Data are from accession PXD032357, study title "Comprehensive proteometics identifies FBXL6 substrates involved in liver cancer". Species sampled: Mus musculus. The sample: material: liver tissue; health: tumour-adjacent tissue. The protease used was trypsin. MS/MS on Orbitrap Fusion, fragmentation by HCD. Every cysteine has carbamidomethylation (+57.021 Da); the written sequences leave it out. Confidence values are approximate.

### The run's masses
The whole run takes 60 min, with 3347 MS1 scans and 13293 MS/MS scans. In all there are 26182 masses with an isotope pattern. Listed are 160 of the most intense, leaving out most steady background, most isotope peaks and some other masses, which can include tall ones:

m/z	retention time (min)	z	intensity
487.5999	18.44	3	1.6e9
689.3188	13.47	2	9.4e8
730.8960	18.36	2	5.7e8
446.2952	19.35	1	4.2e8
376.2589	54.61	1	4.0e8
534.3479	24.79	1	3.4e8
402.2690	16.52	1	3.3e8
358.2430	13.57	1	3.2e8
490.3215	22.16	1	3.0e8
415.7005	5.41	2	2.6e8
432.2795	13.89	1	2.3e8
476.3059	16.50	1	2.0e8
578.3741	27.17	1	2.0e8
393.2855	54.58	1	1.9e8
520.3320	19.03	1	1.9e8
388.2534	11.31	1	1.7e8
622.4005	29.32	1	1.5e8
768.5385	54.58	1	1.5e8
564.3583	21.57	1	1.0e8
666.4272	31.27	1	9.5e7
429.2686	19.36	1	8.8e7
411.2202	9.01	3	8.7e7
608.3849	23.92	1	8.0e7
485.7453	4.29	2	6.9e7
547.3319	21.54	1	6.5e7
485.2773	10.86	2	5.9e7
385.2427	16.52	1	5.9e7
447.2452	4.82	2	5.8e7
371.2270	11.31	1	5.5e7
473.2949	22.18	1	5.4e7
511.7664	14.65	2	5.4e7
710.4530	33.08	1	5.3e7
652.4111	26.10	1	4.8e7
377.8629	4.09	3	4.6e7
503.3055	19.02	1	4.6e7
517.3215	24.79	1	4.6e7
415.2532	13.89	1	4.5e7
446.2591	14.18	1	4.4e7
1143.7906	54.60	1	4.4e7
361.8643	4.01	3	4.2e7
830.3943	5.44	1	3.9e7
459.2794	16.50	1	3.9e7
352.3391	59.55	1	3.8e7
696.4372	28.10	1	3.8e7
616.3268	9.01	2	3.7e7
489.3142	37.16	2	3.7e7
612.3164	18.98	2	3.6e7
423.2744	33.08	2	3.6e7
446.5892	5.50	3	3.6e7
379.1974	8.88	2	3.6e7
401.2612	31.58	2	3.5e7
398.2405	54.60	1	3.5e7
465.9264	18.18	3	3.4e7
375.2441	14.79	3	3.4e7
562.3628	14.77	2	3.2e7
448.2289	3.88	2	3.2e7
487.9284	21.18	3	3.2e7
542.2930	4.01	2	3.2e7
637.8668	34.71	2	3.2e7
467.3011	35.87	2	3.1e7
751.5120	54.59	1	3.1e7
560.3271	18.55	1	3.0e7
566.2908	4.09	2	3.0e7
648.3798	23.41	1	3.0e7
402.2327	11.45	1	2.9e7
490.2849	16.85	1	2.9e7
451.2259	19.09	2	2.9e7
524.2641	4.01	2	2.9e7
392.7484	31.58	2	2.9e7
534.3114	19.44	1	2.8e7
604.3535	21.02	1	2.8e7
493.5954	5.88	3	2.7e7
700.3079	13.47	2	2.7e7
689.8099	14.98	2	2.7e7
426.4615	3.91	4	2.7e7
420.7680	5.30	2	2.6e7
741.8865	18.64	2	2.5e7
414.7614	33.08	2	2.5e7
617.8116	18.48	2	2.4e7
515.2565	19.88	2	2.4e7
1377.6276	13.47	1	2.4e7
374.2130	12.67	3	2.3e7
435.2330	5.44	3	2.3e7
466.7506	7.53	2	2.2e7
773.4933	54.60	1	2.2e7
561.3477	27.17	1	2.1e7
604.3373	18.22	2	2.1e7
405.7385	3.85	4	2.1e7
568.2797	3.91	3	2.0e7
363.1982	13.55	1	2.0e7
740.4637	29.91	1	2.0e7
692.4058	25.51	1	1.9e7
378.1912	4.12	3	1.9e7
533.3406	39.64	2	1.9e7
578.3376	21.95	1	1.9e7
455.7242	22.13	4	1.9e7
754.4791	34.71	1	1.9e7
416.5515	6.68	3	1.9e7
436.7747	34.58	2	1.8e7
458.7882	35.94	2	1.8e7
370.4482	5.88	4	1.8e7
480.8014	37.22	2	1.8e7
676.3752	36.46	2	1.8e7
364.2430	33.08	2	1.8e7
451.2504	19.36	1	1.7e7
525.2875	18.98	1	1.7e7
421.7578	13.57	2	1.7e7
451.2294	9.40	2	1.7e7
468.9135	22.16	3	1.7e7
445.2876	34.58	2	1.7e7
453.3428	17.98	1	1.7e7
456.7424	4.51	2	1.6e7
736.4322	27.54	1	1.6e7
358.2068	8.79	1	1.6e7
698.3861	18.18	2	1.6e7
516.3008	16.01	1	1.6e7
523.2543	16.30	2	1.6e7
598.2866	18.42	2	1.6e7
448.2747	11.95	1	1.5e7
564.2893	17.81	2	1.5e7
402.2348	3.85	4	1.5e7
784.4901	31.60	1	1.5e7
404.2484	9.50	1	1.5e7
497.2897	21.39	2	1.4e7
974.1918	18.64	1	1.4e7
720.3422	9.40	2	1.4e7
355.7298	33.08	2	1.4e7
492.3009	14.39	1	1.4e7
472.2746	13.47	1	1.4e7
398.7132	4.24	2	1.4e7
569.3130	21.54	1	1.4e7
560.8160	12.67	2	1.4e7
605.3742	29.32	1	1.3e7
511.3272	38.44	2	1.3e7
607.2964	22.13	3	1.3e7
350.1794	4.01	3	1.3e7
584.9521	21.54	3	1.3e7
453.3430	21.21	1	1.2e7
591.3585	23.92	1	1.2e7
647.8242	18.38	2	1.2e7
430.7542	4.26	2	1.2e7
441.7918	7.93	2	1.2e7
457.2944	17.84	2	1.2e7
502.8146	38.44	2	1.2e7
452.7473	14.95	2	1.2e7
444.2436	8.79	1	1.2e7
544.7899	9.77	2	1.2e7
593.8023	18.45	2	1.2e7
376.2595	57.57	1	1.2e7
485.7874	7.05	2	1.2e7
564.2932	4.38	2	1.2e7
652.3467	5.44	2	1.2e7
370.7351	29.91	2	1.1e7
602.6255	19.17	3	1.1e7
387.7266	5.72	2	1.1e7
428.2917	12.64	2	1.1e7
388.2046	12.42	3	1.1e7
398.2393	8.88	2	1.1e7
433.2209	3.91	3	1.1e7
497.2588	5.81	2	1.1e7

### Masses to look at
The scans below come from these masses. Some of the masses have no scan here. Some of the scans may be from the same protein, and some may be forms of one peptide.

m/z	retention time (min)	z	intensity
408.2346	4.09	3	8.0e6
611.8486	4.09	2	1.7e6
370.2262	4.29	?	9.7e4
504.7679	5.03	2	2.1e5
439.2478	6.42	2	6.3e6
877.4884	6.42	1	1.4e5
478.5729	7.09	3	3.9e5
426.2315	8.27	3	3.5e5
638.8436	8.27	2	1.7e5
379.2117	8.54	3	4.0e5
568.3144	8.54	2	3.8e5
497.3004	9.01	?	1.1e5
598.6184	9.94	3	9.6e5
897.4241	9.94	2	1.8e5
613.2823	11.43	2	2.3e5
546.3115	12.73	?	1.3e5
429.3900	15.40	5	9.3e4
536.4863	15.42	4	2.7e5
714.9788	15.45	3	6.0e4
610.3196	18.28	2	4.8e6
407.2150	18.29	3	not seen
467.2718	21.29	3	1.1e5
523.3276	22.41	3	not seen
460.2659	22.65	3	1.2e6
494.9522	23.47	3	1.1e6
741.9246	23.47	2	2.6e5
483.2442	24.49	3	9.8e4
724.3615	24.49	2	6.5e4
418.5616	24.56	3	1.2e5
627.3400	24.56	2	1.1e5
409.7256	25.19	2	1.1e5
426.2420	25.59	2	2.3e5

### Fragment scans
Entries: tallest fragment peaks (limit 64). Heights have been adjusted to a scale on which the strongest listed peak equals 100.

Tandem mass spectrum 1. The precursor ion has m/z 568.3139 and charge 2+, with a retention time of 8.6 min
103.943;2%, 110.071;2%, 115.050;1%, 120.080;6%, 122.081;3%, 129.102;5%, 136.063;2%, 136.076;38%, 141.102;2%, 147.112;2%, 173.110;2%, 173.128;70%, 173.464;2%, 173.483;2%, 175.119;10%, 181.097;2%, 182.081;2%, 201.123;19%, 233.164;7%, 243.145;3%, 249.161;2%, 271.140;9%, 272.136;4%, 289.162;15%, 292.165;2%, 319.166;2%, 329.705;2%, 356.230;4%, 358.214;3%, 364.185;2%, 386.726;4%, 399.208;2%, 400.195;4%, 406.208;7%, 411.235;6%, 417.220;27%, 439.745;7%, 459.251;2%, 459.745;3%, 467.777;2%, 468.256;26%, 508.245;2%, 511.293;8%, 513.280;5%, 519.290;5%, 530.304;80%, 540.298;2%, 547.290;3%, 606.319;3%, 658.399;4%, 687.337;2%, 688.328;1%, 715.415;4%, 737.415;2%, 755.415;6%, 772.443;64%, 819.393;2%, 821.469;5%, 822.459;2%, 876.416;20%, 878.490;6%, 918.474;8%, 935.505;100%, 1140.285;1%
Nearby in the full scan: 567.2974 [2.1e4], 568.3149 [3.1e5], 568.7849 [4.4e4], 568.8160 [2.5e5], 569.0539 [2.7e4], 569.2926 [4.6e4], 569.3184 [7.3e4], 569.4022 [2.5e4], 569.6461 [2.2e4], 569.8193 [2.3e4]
Peptide call: SLYK(+114.04)LQNR (prob. 0.99)
From: Cytochrome P450 2D10 (Cyp2d10, P24456) (or a close relative)
Identified fragments: {"935.505": "y6", "530.304": "y4", "173.128": "a2", "772.443": "y5", "136.076": "imm. Y", "417.220": "y3", "468.256": "y6(2+)", "201.123": "b2", "289.162": "y2", "175.119": "y1", "918.474": "y6-NH3", "406.208": "int(YK(+114.04))", "755.415": "y5-NH3", "513.280": "y4-NH3", "519.290": "int(LYK(+114.04))", "356.230": "int(K(+114.04)L)", "272.136": "y2-NH3", "386.726": "y5(2+)", "400.195": "y3-NH3", "606.319": "b4", "459.745": "y6-NH3(2+)", "364.185": "b3", "399.208": "y3-H2O"}

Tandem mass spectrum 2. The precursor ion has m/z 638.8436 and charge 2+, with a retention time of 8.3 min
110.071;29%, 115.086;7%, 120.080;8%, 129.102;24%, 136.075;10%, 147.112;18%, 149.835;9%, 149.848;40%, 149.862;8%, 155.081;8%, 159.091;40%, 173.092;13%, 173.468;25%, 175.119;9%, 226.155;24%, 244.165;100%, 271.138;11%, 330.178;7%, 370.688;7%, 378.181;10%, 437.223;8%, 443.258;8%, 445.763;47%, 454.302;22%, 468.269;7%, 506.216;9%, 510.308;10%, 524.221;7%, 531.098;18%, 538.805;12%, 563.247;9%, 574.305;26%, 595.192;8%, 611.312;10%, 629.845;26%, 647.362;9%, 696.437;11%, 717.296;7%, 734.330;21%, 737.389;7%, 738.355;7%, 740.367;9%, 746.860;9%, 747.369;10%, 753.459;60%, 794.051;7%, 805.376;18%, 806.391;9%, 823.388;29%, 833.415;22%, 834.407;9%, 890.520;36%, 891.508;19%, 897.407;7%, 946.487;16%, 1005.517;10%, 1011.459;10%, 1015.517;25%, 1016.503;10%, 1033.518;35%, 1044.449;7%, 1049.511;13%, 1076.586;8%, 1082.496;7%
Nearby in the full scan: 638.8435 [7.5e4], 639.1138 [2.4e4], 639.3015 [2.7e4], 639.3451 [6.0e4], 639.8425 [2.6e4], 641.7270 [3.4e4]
Peptide call: EAWHGK(+114.04)PLPK (prob. 0.99)
From: Transketolase (Tkt, P40142)
Identified fragments: {"244.165": "y2", "753.459": "y6", "445.763": "y7(2+)", "159.091": "imm. W", "890.520": "y7", "1033.518": "b8", "110.071": "imm. H", "823.388": "b6", "629.845": "parent-H2O(2+)", "1015.517": "b8-H2O", "226.155": "y2-H2O", "129.102": "y1-H2O", "454.302": "y4", "147.112": "y1", "805.376": "b6-H2O", "173.092": "a2", "538.805": "y8(2+)", "696.437": "y5", "1016.503": "b8-NH3", "506.216": "b4-H2O", "437.223": "int(HGK(+114.04))", "1076.586": "y8", "524.221": "b4"}

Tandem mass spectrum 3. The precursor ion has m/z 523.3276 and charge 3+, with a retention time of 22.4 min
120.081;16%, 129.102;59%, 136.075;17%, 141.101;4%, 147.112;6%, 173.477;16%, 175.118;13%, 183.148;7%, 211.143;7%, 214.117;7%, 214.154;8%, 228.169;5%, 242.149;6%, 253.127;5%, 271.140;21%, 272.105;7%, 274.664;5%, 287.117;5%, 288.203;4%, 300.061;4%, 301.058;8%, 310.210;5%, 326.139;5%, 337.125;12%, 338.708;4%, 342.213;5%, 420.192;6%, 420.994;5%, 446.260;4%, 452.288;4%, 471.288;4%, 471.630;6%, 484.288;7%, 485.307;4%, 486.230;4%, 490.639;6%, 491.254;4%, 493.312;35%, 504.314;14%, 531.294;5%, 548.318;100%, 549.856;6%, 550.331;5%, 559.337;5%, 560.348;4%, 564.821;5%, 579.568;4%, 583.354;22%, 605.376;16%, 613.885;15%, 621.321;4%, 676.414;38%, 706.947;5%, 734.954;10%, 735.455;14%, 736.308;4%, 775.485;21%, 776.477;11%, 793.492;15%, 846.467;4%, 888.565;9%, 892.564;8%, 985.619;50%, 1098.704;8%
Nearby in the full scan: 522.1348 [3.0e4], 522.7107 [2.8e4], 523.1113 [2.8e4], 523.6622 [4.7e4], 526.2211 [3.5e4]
Peptide call: VK(+114.04)QLPLVKPYLR (prob. 0.99)
From: Clathrin heavy chain 1 (Cltc, Q68FD5)
Identified fragments: {"548.318": "y4", "985.619": "y8", "676.414": "y5", "493.312": "y8(2+)", "583.354": "b4", "775.485": "y6", "136.075": "imm. Y", "605.376": "y10-NH3(2+)", "613.885": "y10(2+)", "793.492": "b6", "735.455": "y11(2+) M+1", "175.118": "y1", "734.954": "y11(2+)", "888.565": "y7", "214.154": "int(QL-CO)", "892.564": "b7", "1098.704": "y9", "484.288": "int(K(+114.04)QL)", "183.148": "int(LP-CO)", "211.143": "int(LP)", "242.149": "int(QL)", "549.856": "y9(2+)", "342.213": "b2", "274.664": "y4(2+)", "310.210": "int(PLV)", "228.169": "int(VK)", "531.294": "y4-NH3", "452.288": "int(QLPL)", "338.708": "y5(2+)", "288.203": "y2"}

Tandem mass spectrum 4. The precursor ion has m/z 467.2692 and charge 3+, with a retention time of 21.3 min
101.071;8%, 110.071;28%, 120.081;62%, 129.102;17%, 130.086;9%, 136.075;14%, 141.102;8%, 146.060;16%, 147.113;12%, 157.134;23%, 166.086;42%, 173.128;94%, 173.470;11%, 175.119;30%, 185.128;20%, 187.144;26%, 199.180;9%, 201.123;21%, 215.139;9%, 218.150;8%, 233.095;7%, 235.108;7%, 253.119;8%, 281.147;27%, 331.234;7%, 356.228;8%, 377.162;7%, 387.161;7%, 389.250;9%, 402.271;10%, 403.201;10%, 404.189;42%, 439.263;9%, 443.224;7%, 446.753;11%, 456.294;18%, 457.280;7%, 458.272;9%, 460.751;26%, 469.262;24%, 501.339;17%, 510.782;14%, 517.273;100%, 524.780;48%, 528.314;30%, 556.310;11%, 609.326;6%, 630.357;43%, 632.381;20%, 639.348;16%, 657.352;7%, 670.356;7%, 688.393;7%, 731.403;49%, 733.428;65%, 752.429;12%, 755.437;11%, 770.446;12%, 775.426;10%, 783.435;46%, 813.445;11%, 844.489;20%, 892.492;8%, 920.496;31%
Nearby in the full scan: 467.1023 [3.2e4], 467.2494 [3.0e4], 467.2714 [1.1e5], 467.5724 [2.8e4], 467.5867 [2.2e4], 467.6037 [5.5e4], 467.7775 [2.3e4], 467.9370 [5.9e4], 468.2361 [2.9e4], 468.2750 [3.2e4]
Peptide call: LAEK(+114.04)LTILNDR (prob. 0.99)
From: Nck-associated protein 1 (Nckap1, P28660) (or a close relative)
Identified fragments: {"517.273": "y4", "731.403": "y6", "630.357": "y5", "404.189": "y3", "175.119": "y1", "528.314": "a4", "157.134": "a2", "844.489": "y7", "185.128": "b2", "752.429": "b6-H2O", "770.446": "b6", "556.310": "b4", "439.263": "int(K(+114.04)LT-H2O)", "443.224": "int(AEK(+114.04))", "457.280": "int(K(+114.04)LT)", "387.161": "y3-NH3"}

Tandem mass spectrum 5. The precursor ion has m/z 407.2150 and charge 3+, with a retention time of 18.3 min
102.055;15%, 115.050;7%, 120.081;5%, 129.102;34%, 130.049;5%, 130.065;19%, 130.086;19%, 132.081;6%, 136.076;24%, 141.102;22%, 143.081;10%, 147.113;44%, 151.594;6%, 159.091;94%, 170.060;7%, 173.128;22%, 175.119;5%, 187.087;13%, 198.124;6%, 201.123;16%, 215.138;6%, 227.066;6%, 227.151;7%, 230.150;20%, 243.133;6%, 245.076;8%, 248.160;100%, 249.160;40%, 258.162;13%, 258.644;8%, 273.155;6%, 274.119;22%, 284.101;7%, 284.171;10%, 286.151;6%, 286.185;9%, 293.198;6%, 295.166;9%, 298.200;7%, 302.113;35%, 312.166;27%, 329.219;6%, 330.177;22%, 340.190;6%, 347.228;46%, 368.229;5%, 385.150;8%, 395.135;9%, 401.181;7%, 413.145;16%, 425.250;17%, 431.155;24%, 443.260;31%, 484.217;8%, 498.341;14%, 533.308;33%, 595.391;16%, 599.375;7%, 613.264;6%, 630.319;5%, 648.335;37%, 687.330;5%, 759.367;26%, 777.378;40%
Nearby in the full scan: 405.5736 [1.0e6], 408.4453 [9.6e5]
Peptide call: K(+114.04)SLEDWVTK (prob. 0.99)
From: Cytochrome P450 2D10 (Cyp2d10, P24456) (or a close relative)
Identified fragments: {"248.160": "y2", "159.091": "imm. W", "347.228": "y3", "147.113": "y1", "777.378": "y6", "648.335": "y5", "302.113": "int(DW)", "129.102": "y1-H2O", "533.308": "y4", "443.260": "b3", "312.166": "b2-H2O", "759.367": "y6-H2O", "431.155": "int(EDW)", "330.177": "b2", "274.119": "int(DW-CO)", "173.128": "int(SL-CO)", "230.150": "y2-H2O", "130.086": "y1-NH3", "425.250": "b3-H2O", "201.123": "int(SL)", "413.145": "int(EDW-H2O)", "102.055": "imm. E", "245.076": "int(ED)", "258.644": "y4-NH3(2+)", "401.181": "int(DWV)", "215.138": "int(LE-CO)", "329.219": "y3-H2O", "243.133": "int(LE)", "227.066": "int(ED-H2O)", "687.330": "b5", "630.319": "y5-H2O"}

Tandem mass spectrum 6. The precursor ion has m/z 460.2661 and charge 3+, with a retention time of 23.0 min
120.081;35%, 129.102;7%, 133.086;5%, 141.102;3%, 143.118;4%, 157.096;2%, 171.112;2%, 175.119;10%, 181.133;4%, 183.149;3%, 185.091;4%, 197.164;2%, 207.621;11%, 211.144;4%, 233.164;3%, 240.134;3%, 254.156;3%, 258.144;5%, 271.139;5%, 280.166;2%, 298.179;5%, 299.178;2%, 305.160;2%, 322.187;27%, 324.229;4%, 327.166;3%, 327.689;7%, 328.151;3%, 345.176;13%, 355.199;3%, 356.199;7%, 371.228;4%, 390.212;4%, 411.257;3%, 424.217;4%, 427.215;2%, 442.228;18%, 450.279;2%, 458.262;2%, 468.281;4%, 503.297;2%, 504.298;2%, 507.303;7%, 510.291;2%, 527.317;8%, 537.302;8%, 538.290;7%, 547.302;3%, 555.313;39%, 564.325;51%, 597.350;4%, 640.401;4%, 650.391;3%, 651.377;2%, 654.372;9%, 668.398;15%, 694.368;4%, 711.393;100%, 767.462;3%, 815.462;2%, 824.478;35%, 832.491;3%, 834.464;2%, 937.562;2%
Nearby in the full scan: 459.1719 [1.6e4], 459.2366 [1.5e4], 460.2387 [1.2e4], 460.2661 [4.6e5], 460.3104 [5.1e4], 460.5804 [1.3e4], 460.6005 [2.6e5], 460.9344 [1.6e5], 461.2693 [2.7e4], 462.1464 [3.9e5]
Peptide call: KESPLLFK(+114.04)FR (prob. 0.99)
From: Moesin (Msn, P26041)
Identified fragments: {"711.393": "y4", "564.325": "y3", "555.313": "b5", "824.478": "y5", "120.081": "imm. F", "322.187": "y2", "442.228": "b4", "668.398": "b6", "345.176": "b3", "175.119": "y1", "537.302": "b5-H2O", "527.317": "a5", "538.290": "b5-NH3", "356.199": "y4(2+)", "258.144": "b2", "211.144": "int(PL)", "640.401": "a6", "694.368": "y4-NH3", "390.212": "int(FK(+114.04))", "424.217": "b4-H2O", "324.229": "int(PLL)", "185.091": "int(SP)", "547.302": "y3-NH3", "240.134": "b2-H2O", "650.391": "b6-H2O", "411.257": "int(SPLL)", "327.166": "b3-H2O", "328.151": "b3-NH3", "183.149": "int(PL-CO)", "305.160": "y2-NH3", "427.215": "int(ESPL)", "503.297": "int(LFK(+114.04))", "815.462": "b7", "157.096": "int(SP-CO)", "937.562": "y6", "651.377": "b6-NH3"}

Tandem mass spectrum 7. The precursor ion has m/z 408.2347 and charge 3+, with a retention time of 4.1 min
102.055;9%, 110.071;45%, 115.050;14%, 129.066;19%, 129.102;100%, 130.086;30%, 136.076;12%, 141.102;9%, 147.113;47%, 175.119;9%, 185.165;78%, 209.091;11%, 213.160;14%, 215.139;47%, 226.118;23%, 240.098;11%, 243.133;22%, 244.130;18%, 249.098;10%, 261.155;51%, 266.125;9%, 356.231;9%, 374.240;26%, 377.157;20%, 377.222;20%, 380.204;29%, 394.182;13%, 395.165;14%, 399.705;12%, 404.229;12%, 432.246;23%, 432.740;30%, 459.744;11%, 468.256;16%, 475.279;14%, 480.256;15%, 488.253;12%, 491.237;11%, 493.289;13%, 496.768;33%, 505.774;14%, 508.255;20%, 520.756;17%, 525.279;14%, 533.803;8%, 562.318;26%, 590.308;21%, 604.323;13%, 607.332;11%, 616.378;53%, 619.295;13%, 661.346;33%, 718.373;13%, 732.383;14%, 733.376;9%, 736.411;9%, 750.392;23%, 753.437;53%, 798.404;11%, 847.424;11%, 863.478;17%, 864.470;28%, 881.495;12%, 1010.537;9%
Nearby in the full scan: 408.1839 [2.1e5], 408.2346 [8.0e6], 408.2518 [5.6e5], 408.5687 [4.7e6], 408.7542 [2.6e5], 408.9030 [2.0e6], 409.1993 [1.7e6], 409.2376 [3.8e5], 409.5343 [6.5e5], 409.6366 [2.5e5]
Peptide call: VLEQHK(+114.04)LNK (prob. 0.99)
From: Moesin (Msn, P26041)
Identified fragments: {"129.102": "y1-H2O", "185.165": "a2", "616.378": "y4", "753.437": "y5", "261.155": "y2", "147.113": "y1", "215.139": "int(LE-CO)", "110.071": "imm. H", "496.768": "y7-H2O(2+)", "130.086": "y1-NH3", "432.740": "y6-NH3(2+)", "380.204": "int(HK(+114.04))", "864.470": "y6-NH3", "374.240": "y3", "562.318": "y8(2+)", "243.133": "int(LE)", "508.255": "int(LEQH)", "377.222": "y5(2+)", "377.157": "int(EQH-H2O)", "244.130": "y2-NH3", "395.165": "int(EQH)", "213.160": "b2", "505.774": "y7(2+)", "493.289": "int(HK(+114.04)L)", "881.495": "y6", "607.332": "int(HK(+114.04)LN)", "266.125": "int(QH)", "1010.537": "y7", "736.411": "y5-NH3", "356.231": "y3-H2O", "102.055": "imm. E"}

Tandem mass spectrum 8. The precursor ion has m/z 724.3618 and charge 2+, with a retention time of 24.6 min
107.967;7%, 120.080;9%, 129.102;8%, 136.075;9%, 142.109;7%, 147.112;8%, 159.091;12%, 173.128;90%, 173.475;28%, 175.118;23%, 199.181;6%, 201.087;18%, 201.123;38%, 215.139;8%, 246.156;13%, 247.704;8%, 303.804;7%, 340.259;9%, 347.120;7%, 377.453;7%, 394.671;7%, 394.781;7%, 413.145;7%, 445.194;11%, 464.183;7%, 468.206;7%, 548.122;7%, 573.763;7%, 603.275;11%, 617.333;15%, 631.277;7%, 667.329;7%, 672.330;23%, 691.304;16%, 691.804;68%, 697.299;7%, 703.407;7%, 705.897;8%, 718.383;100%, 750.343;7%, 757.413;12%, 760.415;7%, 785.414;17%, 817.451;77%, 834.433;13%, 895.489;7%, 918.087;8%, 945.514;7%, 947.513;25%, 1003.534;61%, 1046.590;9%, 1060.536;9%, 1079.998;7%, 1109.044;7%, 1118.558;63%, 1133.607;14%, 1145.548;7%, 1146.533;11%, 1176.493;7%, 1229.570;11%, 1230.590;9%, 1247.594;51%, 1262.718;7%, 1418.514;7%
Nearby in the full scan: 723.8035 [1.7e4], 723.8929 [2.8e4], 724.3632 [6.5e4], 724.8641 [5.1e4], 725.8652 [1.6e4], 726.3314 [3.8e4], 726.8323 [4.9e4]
Peptide call: SLEDWVTK(+114.04)EAR (prob. 0.99)
From: Cytochrome P450 2D10 (Cyp2d10, P24456) (or a close relative)
Identified fragments: {"718.383": "y5", "173.128": "a2", "817.451": "y6", "1118.558": "y8", "1003.534": "y7", "1247.594": "y9", "201.123": "b2", "175.118": "y1", "672.330": "y10-NH3(2+)", "201.087": "int(EA)", "617.333": "y4", "246.156": "y2", "159.091": "imm. W", "445.194": "b4", "603.275": "a5", "1229.570": "y9-H2O", "1230.590": "y9-NH3", "631.277": "b5"}

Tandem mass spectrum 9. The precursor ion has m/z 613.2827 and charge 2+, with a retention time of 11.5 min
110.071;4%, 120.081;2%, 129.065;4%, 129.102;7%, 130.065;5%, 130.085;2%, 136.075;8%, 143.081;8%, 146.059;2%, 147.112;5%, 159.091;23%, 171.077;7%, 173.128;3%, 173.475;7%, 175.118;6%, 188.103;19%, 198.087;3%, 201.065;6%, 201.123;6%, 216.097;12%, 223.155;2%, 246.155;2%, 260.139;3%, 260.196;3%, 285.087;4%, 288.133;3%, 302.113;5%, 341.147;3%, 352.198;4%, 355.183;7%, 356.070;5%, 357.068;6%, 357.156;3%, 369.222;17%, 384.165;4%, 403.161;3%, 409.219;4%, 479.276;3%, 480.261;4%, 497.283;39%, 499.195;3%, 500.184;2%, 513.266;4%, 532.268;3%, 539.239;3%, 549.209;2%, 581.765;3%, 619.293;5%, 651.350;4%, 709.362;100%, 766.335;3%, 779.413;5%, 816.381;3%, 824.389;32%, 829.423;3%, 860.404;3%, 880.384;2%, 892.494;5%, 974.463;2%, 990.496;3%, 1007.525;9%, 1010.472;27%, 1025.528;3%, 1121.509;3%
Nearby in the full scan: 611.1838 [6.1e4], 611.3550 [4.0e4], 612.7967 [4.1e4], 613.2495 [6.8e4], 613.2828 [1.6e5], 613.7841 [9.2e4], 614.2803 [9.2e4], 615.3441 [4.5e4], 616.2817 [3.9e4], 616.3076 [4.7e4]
Peptide call: NTWDPDQPPR (prob. 0.99)
From: Cytochrome P450 2D10 (Cyp2d10, P24456)
Identified fragments: {"709.362": "y6", "497.283": "y4", "824.389": "y7", "1010.472": "y8", "159.091": "imm. W", "188.103": "a2", "369.222": "y3", "216.097": "b2", "355.183": "y6(2+)", "175.118": "y1", "302.113": "int(WD)", "352.198": "y3-NH3", "384.165": "b3-H2O", "480.261": "y4-NH3", "288.133": "int(TW)", "499.195": "b4-H2O", "403.161": "int(TWD)", "341.147": "int(PDQ)", "260.139": "int(TW-CO)", "198.087": "b2-H2O", "500.184": "b4-NH3"}

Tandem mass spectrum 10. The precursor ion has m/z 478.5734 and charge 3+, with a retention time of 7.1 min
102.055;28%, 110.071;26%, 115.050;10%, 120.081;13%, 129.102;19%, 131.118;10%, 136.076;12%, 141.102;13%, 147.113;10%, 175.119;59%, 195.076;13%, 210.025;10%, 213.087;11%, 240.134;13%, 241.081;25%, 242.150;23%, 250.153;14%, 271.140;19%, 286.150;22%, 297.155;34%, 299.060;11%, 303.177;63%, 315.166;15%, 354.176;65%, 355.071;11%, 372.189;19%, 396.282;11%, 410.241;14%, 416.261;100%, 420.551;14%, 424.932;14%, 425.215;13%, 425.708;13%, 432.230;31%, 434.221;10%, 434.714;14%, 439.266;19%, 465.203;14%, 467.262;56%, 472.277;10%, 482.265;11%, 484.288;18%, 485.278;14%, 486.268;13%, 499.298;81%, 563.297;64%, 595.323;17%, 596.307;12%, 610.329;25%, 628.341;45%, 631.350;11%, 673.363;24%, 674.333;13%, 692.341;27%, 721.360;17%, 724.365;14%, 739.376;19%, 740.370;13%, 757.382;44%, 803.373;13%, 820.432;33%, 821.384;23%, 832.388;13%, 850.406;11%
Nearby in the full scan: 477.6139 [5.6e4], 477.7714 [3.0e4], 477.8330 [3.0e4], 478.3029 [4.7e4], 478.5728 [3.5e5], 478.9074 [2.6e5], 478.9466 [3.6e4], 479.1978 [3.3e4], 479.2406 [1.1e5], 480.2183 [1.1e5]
Peptide call: EK(+114.04)LQEEM(+15.99)LQR (prob. 0.99)
From: Vimentin (Vim, P20152)
Identified fragments: {"416.261": "y3", "499.298": "y4-CH4SO", "354.176": "b2-H2O", "563.297": "y4", "303.177": "y2", "175.119": "y1", "467.262": "b3-H2O", "628.341": "y5-CH4SO", "757.382": "y6-CH4SO", "102.055": "a1", "692.341": "y5", "821.384": "y6", "242.150": "int(LQ)", "286.150": "y2-NH3", "372.189": "b2", "484.288": "int(K(+114.04)LQ)", "595.323": "b4-H2O", "485.278": "b3", "724.365": "b5-H2O", "674.333": "y5-H2O", "803.373": "y6-H2O", "596.307": "b4-NH3"}

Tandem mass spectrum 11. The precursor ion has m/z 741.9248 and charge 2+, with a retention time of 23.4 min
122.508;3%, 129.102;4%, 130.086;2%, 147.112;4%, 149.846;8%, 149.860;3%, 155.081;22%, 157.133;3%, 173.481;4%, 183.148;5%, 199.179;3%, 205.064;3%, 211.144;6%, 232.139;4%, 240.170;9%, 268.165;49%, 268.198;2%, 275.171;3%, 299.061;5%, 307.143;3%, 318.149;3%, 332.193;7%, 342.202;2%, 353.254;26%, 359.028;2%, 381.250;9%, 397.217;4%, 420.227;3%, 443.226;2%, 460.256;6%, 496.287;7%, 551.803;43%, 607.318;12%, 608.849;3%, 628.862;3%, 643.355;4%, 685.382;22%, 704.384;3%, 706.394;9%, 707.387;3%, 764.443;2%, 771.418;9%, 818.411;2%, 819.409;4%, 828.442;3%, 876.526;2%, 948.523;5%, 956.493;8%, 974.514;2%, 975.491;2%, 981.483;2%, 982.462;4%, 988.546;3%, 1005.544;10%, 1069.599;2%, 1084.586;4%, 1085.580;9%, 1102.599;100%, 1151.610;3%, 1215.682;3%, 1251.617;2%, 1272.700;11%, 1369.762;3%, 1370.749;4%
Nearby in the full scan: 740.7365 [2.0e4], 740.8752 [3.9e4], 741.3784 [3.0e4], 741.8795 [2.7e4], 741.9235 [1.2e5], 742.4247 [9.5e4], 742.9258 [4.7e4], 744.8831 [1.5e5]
Peptide call: IPGLPGK(+114.04)VFQGQK (prob. 0.99)
From: Cytochrome P450 2D10 (Cyp2d10, P24456)
Identified fragments: {"1102.599": "y9", "268.165": "b3", "551.803": "y9(2+)", "353.254": "a4", "155.081": "int(PG)", "685.382": "y12(2+)", "607.318": "y5", "1272.700": "y11", "1005.544": "y8", "706.394": "y6", "771.418": "int(PGK(+114.04)VFQ)", "240.170": "a3", "1085.580": "y9-NH3", "381.250": "b4", "496.287": "int(PGK(+114.04)V)", "332.193": "y3", "211.144": "b2", "183.148": "a2", "948.523": "y7", "397.217": "int(PGK(+114.04))", "147.112": "y1", "643.355": "int(PGK(+114.04)VF)", "129.102": "y1-H2O", "275.171": "y2", "1369.762": "y12", "1215.682": "y10", "130.086": "y1-NH3", "443.226": "y4-NH3", "876.526": "b8"}

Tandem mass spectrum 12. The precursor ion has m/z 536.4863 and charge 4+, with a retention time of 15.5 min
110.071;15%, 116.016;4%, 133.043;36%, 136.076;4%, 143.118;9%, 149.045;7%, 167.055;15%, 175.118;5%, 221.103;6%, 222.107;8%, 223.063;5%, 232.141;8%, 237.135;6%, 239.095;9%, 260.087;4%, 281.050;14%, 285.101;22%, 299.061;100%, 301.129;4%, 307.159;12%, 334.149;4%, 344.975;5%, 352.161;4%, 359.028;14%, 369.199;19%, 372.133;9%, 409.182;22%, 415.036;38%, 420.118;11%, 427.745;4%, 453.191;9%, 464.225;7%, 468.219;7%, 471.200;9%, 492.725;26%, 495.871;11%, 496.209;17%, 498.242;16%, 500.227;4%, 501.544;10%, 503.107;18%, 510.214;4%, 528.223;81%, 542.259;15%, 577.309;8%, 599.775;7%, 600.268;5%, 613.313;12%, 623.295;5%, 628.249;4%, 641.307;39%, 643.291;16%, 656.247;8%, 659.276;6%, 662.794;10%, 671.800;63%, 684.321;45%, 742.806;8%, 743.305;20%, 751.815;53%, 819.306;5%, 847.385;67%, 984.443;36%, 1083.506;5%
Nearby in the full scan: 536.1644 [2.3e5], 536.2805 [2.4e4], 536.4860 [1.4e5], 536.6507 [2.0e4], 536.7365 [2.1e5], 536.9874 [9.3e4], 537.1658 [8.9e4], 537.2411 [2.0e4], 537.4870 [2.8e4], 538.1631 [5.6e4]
Peptide call: M(+15.99)HSVGICGSDVHYWEHGR (prob. 0.99)
From: Sorbitol dehydrogenase (Sord, Q64442)
Identified fragments: {"528.223": "b5", "847.385": "y6", "671.800": "y11(2+)", "751.815": "y12(2+)", "684.321": "y5", "641.307": "b6", "133.043": "imm. C(cam)", "984.443": "y7", "492.725": "y7(2+)", "285.101": "b2", "743.305": "y12-NH3(2+)", "369.199": "y3", "498.242": "y4", "643.291": "y10(2+)", "110.071": "imm. H", "542.259": "y8(2+)", "613.313": "a6", "420.118": "int(CGSD)", "501.544": "y12(3+)", "662.794": "y11-H2O(2+)", "453.191": "b4-H2O", "372.133": "b3", "471.200": "b4", "232.141": "y2", "742.806": "y12-H2O(2+)", "577.309": "b6-CH4SO", "599.775": "y9(2+)", "464.225": "b5-CH4SO", "221.103": "b2-CH4SO", "237.135": "int(VH)", "623.295": "b6-H2O", "1083.506": "y8", "175.118": "y1", "352.161": "int(DVH)", "510.214": "b5-H2O", "260.087": "int(GSD)", "334.149": "y5-NH3(2+)", "136.076": "imm. Y", "301.129": "int(HY)", "500.227": "a5"}

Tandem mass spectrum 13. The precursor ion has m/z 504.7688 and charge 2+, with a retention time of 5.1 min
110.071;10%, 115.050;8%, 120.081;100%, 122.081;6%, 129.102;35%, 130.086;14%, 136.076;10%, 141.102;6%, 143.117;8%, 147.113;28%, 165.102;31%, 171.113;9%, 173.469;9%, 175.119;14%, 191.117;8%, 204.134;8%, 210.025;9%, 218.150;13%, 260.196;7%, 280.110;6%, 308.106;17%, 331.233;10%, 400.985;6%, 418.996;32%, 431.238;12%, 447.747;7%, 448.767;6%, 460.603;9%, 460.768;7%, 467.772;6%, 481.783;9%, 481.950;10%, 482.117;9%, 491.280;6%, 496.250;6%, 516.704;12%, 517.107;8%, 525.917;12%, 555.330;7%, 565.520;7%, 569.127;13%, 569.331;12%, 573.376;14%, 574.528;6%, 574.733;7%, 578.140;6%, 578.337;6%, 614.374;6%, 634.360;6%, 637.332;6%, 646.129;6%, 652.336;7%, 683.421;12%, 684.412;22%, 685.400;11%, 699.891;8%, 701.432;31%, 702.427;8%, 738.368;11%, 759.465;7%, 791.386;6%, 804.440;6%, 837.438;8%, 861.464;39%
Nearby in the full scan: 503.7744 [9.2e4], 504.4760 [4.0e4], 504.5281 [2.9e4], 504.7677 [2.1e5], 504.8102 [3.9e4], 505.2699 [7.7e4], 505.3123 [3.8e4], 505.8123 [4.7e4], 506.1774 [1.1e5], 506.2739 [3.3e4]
Peptide call: FCQK(+114.04)LAK (prob. 0.99)
From: Beta-ureidopropionase (Upb1, Q8VC97)
Identified fragments: {"120.081": "imm. F", "861.464": "y6", "129.102": "y1-H2O", "701.432": "y5", "147.113": "y1", "684.412": "y5-NH3", "308.106": "b2", "130.086": "y1-NH3", "573.376": "y4", "218.150": "y2", "431.238": "y6(2+)", "331.233": "y3", "791.386": "b5", "280.110": "a2", "496.250": "parent-NH3(2+)"}

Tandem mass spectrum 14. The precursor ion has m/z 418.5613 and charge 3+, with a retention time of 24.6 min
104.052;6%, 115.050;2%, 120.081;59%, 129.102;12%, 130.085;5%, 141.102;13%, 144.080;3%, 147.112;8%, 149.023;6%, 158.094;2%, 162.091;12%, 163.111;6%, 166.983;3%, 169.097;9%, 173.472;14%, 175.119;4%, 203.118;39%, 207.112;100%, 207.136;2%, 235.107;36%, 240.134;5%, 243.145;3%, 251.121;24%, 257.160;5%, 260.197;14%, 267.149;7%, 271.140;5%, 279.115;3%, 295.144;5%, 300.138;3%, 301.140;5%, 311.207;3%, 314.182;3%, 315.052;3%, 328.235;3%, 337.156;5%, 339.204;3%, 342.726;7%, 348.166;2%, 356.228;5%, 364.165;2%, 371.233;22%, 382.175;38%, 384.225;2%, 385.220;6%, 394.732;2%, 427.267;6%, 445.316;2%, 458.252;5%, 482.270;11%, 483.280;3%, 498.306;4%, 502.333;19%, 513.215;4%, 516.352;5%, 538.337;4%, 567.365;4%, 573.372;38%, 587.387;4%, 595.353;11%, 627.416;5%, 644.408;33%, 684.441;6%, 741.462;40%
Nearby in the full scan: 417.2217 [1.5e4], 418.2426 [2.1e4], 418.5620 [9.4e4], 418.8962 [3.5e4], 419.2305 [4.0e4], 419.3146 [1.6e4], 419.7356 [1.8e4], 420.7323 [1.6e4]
Peptide call: SFFMPAAK(+114.04)LK (prob. 0.99)
From: Ubiquitin-like modifier-activating enzyme 1 (Uba1, Q02053)
Identified fragments: {"207.112": "a2", "120.081": "imm. F", "741.462": "y6", "382.175": "b3", "573.372": "y4", "235.107": "b2", "644.408": "y5", "251.121": "int(FM-CO)", "371.233": "y6(2+)", "502.333": "y3", "260.197": "y2", "141.102": "int(PA-CO)", "129.102": "y1-H2O", "482.270": "int(PAAK(+114.04))", "595.353": "int(PAAK(+114.04)L)", "169.097": "int(PA)", "147.112": "y1", "267.149": "int(FF-CO)", "385.220": "int(AAK(+114.04))", "427.267": "int(AK(+114.04)L)", "104.052": "imm. M", "130.085": "y1-NH3", "240.134": "int(PAA)", "356.228": "int(K(+114.04)L)", "295.144": "int(FF)", "498.306": "int(AAK(+114.04)L)", "513.215": "b4", "314.182": "int(AK(+114.04))", "300.138": "int(MPA)", "279.115": "int(FM)", "328.235": "int(K(+114.04)L-CO)", "364.165": "b3-H2O"}

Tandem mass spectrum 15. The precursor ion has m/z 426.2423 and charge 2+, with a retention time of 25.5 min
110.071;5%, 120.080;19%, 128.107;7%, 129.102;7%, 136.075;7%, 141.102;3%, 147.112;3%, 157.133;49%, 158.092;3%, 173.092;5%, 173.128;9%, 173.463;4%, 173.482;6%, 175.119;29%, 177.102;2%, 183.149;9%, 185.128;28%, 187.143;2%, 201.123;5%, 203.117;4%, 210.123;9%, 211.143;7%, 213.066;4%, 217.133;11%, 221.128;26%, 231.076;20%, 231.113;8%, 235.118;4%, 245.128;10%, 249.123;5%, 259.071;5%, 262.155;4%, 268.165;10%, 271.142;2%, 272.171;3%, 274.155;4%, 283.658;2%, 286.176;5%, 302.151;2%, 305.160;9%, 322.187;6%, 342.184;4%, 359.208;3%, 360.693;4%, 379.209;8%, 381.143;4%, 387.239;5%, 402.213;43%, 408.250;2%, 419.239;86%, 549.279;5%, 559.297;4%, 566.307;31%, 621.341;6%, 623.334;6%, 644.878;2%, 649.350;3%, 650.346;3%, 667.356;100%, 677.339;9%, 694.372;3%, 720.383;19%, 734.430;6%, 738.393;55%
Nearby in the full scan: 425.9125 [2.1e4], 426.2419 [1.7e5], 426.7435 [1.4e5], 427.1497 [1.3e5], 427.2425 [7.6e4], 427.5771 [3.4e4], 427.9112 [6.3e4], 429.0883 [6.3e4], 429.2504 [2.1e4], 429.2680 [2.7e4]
Peptide call: LATFPFR (prob. 0.95)
From: 4-hydroxy-2-oxoglutarate aldolase, mitochondrial (Hoga1, Q9DCU9)
Identified fragments: {"667.356": "y5", "419.239": "y3", "738.393": "y6", "157.133": "a2", "402.213": "y3-NH3", "566.307": "y4", "175.119": "y1", "185.128": "b2", "221.128": "int(TF-CO)", "720.383": "y6-H2O", "120.080": "imm. F", "217.133": "int(FP-CO)", "245.128": "int(FP)", "268.165": "b3-H2O", "305.160": "y2-NH3", "231.113": "int(TF-H2O)", "322.187": "y2", "249.123": "int(TF)", "549.279": "y4-NH3", "286.176": "b3", "173.092": "int(AT)", "360.693": "y6-H2O(2+)", "649.350": "y5-H2O", "158.092": "y1-NH3", "283.658": "y4(2+)"}

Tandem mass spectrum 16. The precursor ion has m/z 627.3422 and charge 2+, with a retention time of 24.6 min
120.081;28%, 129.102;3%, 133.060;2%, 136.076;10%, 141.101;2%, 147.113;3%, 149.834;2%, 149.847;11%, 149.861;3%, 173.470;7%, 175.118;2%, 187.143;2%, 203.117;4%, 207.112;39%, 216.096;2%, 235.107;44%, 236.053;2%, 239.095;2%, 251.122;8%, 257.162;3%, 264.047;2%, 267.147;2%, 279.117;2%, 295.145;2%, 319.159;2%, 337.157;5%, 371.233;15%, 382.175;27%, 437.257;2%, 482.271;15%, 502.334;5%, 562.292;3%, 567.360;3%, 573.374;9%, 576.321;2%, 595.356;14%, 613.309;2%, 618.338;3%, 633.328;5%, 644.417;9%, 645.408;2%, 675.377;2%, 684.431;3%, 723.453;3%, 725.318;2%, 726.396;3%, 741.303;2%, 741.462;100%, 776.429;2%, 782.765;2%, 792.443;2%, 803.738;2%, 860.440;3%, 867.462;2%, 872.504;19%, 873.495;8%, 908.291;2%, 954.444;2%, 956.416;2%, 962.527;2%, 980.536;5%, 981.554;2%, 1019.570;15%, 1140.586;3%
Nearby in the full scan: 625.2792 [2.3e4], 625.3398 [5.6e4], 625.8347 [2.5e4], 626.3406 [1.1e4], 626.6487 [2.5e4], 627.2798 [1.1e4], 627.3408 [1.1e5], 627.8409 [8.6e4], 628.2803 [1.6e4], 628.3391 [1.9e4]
The same neutral mass as scan 14, at another charge and at about the same time. Shared peaks include that scan's b2, b3, y1, y3, y4, y6 and y6(2+).
Peptide call: SFFMPAAK(+114.04)LK (prob. 0.90)
From: Ubiquitin-like modifier-activating enzyme 1 (Uba1, Q02053)
Identified fragments: {"741.462": "y6", "235.107": "b2", "207.112": "a2", "120.081": "imm. F", "382.175": "b3", "872.504": "y7", "1019.570": "y8", "371.233": "y6(2+)", "482.271": "int(PAAK(+114.04))", "595.356": "int(PAAK(+114.04)L)", "573.374": "y4", "251.122": "int(FM-CO)", "502.334": "y3", "129.102": "y1-H2O", "618.338": "parent-H2O(2+)", "147.113": "y1", "267.147": "int(FF-CO)", "295.145": "int(FF)", "279.117": "int(FM)"}

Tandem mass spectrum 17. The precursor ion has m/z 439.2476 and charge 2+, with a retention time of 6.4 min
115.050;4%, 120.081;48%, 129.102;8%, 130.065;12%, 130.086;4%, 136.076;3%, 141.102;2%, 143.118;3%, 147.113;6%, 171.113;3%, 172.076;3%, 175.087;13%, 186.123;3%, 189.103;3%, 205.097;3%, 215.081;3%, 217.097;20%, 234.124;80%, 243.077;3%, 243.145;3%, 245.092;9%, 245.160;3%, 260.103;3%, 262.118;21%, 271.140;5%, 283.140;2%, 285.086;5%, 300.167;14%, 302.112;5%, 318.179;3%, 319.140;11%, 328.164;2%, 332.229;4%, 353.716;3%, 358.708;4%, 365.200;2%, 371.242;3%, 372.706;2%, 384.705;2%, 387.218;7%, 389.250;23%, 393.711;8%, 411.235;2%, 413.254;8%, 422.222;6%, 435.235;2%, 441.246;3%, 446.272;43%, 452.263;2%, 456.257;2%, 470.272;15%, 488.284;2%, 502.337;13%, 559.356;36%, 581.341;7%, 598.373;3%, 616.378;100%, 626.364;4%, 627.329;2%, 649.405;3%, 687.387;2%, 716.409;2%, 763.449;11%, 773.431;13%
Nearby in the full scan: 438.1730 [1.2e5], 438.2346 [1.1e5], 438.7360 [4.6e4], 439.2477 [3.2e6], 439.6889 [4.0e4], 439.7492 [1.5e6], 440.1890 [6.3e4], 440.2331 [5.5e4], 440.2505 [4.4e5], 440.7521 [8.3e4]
Peptide call: NFGLGK(+114.04)K (prob. 0.99)
From: Cytochrome P450 2D10 (Cyp2d10, P24456) (or a close relative)
Identified fragments: {"616.378": "y5", "234.124": "a2", "120.081": "imm. F", "446.272": "y3", "559.356": "y4", "389.250": "y2", "262.118": "b2", "470.272": "int(GLGK(+114.04))", "300.167": "int(GK(+114.04))", "763.449": "y6", "319.140": "b3", "245.092": "b2-NH3", "129.102": "y1-H2O", "147.113": "y1", "302.112": "b3-NH3", "130.086": "y1-NH3", "143.118": "int(GL-CO)", "371.242": "y2-H2O", "205.097": "int(FG)", "318.179": "int(FGL)", "171.113": "int(GL)"}

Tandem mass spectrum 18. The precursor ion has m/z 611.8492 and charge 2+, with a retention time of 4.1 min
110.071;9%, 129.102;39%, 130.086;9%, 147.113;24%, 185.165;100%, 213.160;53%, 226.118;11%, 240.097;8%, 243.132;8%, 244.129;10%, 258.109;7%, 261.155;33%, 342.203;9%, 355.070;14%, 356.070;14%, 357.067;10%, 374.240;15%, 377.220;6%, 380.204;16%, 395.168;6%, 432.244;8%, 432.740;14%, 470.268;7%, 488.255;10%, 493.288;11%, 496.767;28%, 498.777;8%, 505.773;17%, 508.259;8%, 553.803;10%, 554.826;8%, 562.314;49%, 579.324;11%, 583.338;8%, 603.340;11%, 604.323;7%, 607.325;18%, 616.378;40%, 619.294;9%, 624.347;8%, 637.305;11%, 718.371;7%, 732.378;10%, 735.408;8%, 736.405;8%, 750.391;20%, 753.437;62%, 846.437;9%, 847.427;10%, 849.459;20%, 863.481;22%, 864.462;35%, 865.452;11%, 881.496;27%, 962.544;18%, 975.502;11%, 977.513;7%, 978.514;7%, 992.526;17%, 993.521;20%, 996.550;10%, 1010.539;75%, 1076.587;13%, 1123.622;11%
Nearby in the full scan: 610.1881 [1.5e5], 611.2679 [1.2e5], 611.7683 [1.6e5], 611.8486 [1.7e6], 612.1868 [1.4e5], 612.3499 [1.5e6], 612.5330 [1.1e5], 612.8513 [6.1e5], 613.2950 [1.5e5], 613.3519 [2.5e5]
Same neutral mass as scan 7, in a different charge state and at about the same time. The peaks in common include scan 7's y3, y4, y5, y5(2+), y6, y7, y7(2+) and y8(2+).
Peptide call: VLEQHK(+114.04)LNK (prob. 0.99)
From: Moesin (Msn, P26041)
Identified fragments: {"185.165": "a2", "1010.539": "y7", "753.437": "y5", "213.160": "b2", "562.314": "y8(2+)", "616.378": "y4", "129.102": "y1-H2O", "864.462": "y6-NH3", "261.155": "y2", "496.767": "y7-H2O(2+)", "881.496": "y6", "147.113": "y1", "993.521": "y7-NH3", "849.459": "b6", "607.325": "b5", "962.544": "b7", "505.773": "y7(2+)", "992.526": "y7-H2O", "380.204": "int(HK(+114.04))", "374.240": "y3", "432.740": "y6-NH3(2+)", "1076.587": "b8", "637.305": "int(EQHK(+114.04))", "603.340": "parent-NH3(2+)", "579.324": "a5", "493.288": "int(HK(+114.04)L)", "1123.622": "y8", "553.803": "y8-NH3(2+)", "244.129": "y2-NH3", "130.086": "y1-NH3", "342.203": "b3", "110.071": "imm. H", "240.097": "int(EQ-H2O)", "736.405": "y5-NH3", "508.259": "int(QHK(+114.04))", "243.132": "int(LE)", "258.109": "int(EQ)", "395.168": "int(EQH)", "377.220": "y5(2+)"}

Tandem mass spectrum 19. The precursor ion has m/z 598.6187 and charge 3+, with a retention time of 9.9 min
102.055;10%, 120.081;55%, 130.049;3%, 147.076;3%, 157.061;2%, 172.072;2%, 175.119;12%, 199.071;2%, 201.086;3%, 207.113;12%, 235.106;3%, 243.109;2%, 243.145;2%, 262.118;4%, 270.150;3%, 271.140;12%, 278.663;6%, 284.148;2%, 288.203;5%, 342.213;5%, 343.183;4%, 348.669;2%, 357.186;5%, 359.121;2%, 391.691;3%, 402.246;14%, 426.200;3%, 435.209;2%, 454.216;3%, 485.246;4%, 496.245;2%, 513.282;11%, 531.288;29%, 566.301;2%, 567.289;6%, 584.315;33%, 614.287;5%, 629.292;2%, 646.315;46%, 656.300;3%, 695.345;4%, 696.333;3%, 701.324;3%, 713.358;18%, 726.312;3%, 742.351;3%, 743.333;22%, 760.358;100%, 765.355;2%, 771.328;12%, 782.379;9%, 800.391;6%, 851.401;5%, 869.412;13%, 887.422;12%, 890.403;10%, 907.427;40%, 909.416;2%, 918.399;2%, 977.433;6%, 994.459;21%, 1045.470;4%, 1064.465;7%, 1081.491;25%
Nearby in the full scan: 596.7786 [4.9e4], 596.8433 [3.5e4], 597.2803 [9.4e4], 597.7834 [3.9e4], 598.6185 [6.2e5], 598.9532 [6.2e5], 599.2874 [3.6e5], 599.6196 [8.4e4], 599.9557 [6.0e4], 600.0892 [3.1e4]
Peptide call: VK(+114.04)GNAESSFNDENLR (prob. 0.99)
From: Cytochrome P450 2D10 (Cyp2d10, P24456)
Identified fragments: {"760.358": "y6", "120.081": "imm. F", "646.315": "y5", "907.427": "y7", "584.315": "b5", "531.288": "y4", "1081.491": "y9", "743.333": "y6-NH3", "994.459": "y8", "713.358": "b6", "402.246": "y3", "869.412": "b8-H2O", "887.422": "b8", "207.113": "int(SF-CO)", "175.119": "y1", "513.282": "b4", "890.403": "y7-NH3", "102.055": "imm. E", "782.379": "b7-H2O", "1064.465": "y9-NH3", "800.391": "b7", "567.289": "b5-NH3", "977.433": "y8-NH3", "288.203": "y2", "342.213": "b2", "357.186": "b6(2+)", "262.118": "int(FN)", "485.246": "int(K(+114.04)GNA)", "695.345": "b6-H2O", "391.691": "b7-H2O(2+)", "201.086": "int(AE)", "235.106": "int(SF)", "696.333": "b6-NH3", "454.216": "y7(2+)", "742.351": "y6-H2O", "243.109": "int(GNA)", "566.301": "b5-H2O", "172.072": "int(GN)", "359.121": "int(NDE)", "629.292": "y5-NH3", "435.209": "b8-H2O(2+)", "284.148": "b5-NH3(2+)", "348.669": "b6-NH3(2+)"}

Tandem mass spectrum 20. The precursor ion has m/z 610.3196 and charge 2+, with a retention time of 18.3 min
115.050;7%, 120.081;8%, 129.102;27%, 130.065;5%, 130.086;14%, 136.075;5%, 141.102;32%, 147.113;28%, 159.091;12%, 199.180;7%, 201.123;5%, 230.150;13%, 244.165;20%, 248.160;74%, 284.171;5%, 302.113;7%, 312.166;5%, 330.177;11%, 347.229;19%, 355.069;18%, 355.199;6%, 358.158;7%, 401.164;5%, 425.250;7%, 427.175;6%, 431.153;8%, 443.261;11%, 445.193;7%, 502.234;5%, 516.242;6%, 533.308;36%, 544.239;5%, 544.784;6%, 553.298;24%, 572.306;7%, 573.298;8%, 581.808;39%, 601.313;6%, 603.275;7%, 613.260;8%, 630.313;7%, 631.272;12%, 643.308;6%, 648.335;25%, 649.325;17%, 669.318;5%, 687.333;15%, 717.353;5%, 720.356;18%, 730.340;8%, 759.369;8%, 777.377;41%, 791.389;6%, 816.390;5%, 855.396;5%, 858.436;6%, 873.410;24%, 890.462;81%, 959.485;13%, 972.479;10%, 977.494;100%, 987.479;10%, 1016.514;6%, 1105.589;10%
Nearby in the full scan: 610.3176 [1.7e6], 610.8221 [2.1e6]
The same neutral mass as scan 5, at another charge and at about the same time. Shared peaks include scan 5's b3, b5, y1, y2, y3, y4, y5 and y6.
Peptide call: K(+114.04)SLEDWVTK (prob. 0.99)
From: Cytochrome P450 2D10 (Cyp2d10, P24456) (or a close relative)
Identified fragments: {"977.494": "y8", "890.462": "y7", "248.160": "y2", "777.377": "y6", "533.308": "y4", "147.113": "y1", "129.102": "y1-H2O", "648.335": "y5", "873.410": "b6", "347.229": "y3", "687.333": "b5", "130.086": "y1-NH3", "959.485": "y8-H2O", "230.150": "y2-H2O", "159.091": "imm. W", "443.261": "b3", "330.177": "b2", "972.479": "b7", "759.369": "y6-H2O", "431.153": "int(EDW)", "445.193": "int(SLED)", "358.158": "int(LED)", "425.250": "b3-H2O", "302.113": "int(DW)", "572.306": "b4", "601.313": "parent-H2O(2+)", "855.396": "b6-H2O", "669.318": "b5-H2O", "544.239": "int(LEDW)", "201.123": "int(SL)", "312.166": "b2-H2O"}

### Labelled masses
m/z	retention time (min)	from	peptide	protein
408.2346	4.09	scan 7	VLEQHK(+114.04)LNK	Msn
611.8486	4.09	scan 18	VLEQHK(+114.04)LNK	Msn
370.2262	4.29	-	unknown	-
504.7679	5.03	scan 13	FCQK(+114.04)LAK	Upb1
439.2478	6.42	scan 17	NFGLGK(+114.04)K	Cyp2d10 (or a close relative)
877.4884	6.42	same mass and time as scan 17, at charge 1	NFGLGK(+114.04)K	Cyp2d10 (or a close relative)
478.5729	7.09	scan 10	EK(+114.04)LQEEM(+15.99)LQR	Vim
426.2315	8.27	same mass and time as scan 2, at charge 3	EAWHGK(+114.04)PLPK	Tkt
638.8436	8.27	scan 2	EAWHGK(+114.04)PLPK	Tkt
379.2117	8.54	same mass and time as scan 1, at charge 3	SLYK(+114.04)LQNR	Cyp2d10 (or a close relative)
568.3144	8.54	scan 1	SLYK(+114.04)LQNR	Cyp2d10 (or a close relative)
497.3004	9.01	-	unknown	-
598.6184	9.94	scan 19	VK(+114.04)GNAESSFNDENLR	Cyp2d10
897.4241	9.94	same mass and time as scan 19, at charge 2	VK(+114.04)GNAESSFNDENLR	Cyp2d10
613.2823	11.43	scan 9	NTWDPDQPPR	Cyp2d10
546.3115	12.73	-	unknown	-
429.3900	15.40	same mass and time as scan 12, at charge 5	M(+15.99)HSVGICGSDVHYWEHGR	Sord
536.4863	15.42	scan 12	M(+15.99)HSVGICGSDVHYWEHGR	Sord
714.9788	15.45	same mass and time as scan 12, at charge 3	M(+15.99)HSVGICGSDVHYWEHGR	Sord
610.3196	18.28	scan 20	K(+114.04)SLEDWVTK	Cyp2d10 (or a close relative)
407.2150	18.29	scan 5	K(+114.04)SLEDWVTK	Cyp2d10 (or a close relative)
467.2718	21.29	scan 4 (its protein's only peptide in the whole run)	LAEK(+114.04)LTILNDR	Nckap1 (or a close relative) (rests on one peptide)
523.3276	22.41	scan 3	VK(+114.04)QLPLVKPYLR	Cltc
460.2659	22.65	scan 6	KESPLLFK(+114.04)FR	Msn
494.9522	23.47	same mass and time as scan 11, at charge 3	IPGLPGK(+114.04)VFQGQK	Cyp2d10
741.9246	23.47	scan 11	IPGLPGK(+114.04)VFQGQK	Cyp2d10
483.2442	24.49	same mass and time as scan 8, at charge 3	SLEDWVTK(+114.04)EAR	Cyp2d10 (or a close relative)
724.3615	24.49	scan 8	SLEDWVTK(+114.04)EAR	Cyp2d10 (or a close relative)
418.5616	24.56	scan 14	SFFMPAAK(+114.04)LK	Uba1
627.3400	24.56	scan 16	SFFMPAAK(+114.04)LK	Uba1
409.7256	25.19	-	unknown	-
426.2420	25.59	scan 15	LATFPFR	Hoga1

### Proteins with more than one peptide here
- Scans 1, 5, 8, 9, 11, 17, 19 and 20: 7 peptides of Cytochrome P450 2D10 (Cyp2d10, P24456). These scans cover residues 60-67, 144-161, 236-248, 263-272 and 285-299 of its 504 residues. 4 of the peptides could also come from a close relative.
- Scans 6, 7 and 18: 2 peptides of Moesin (Msn, P26041). These scans cover residues 72-81 and 157-165 of its 577 residues.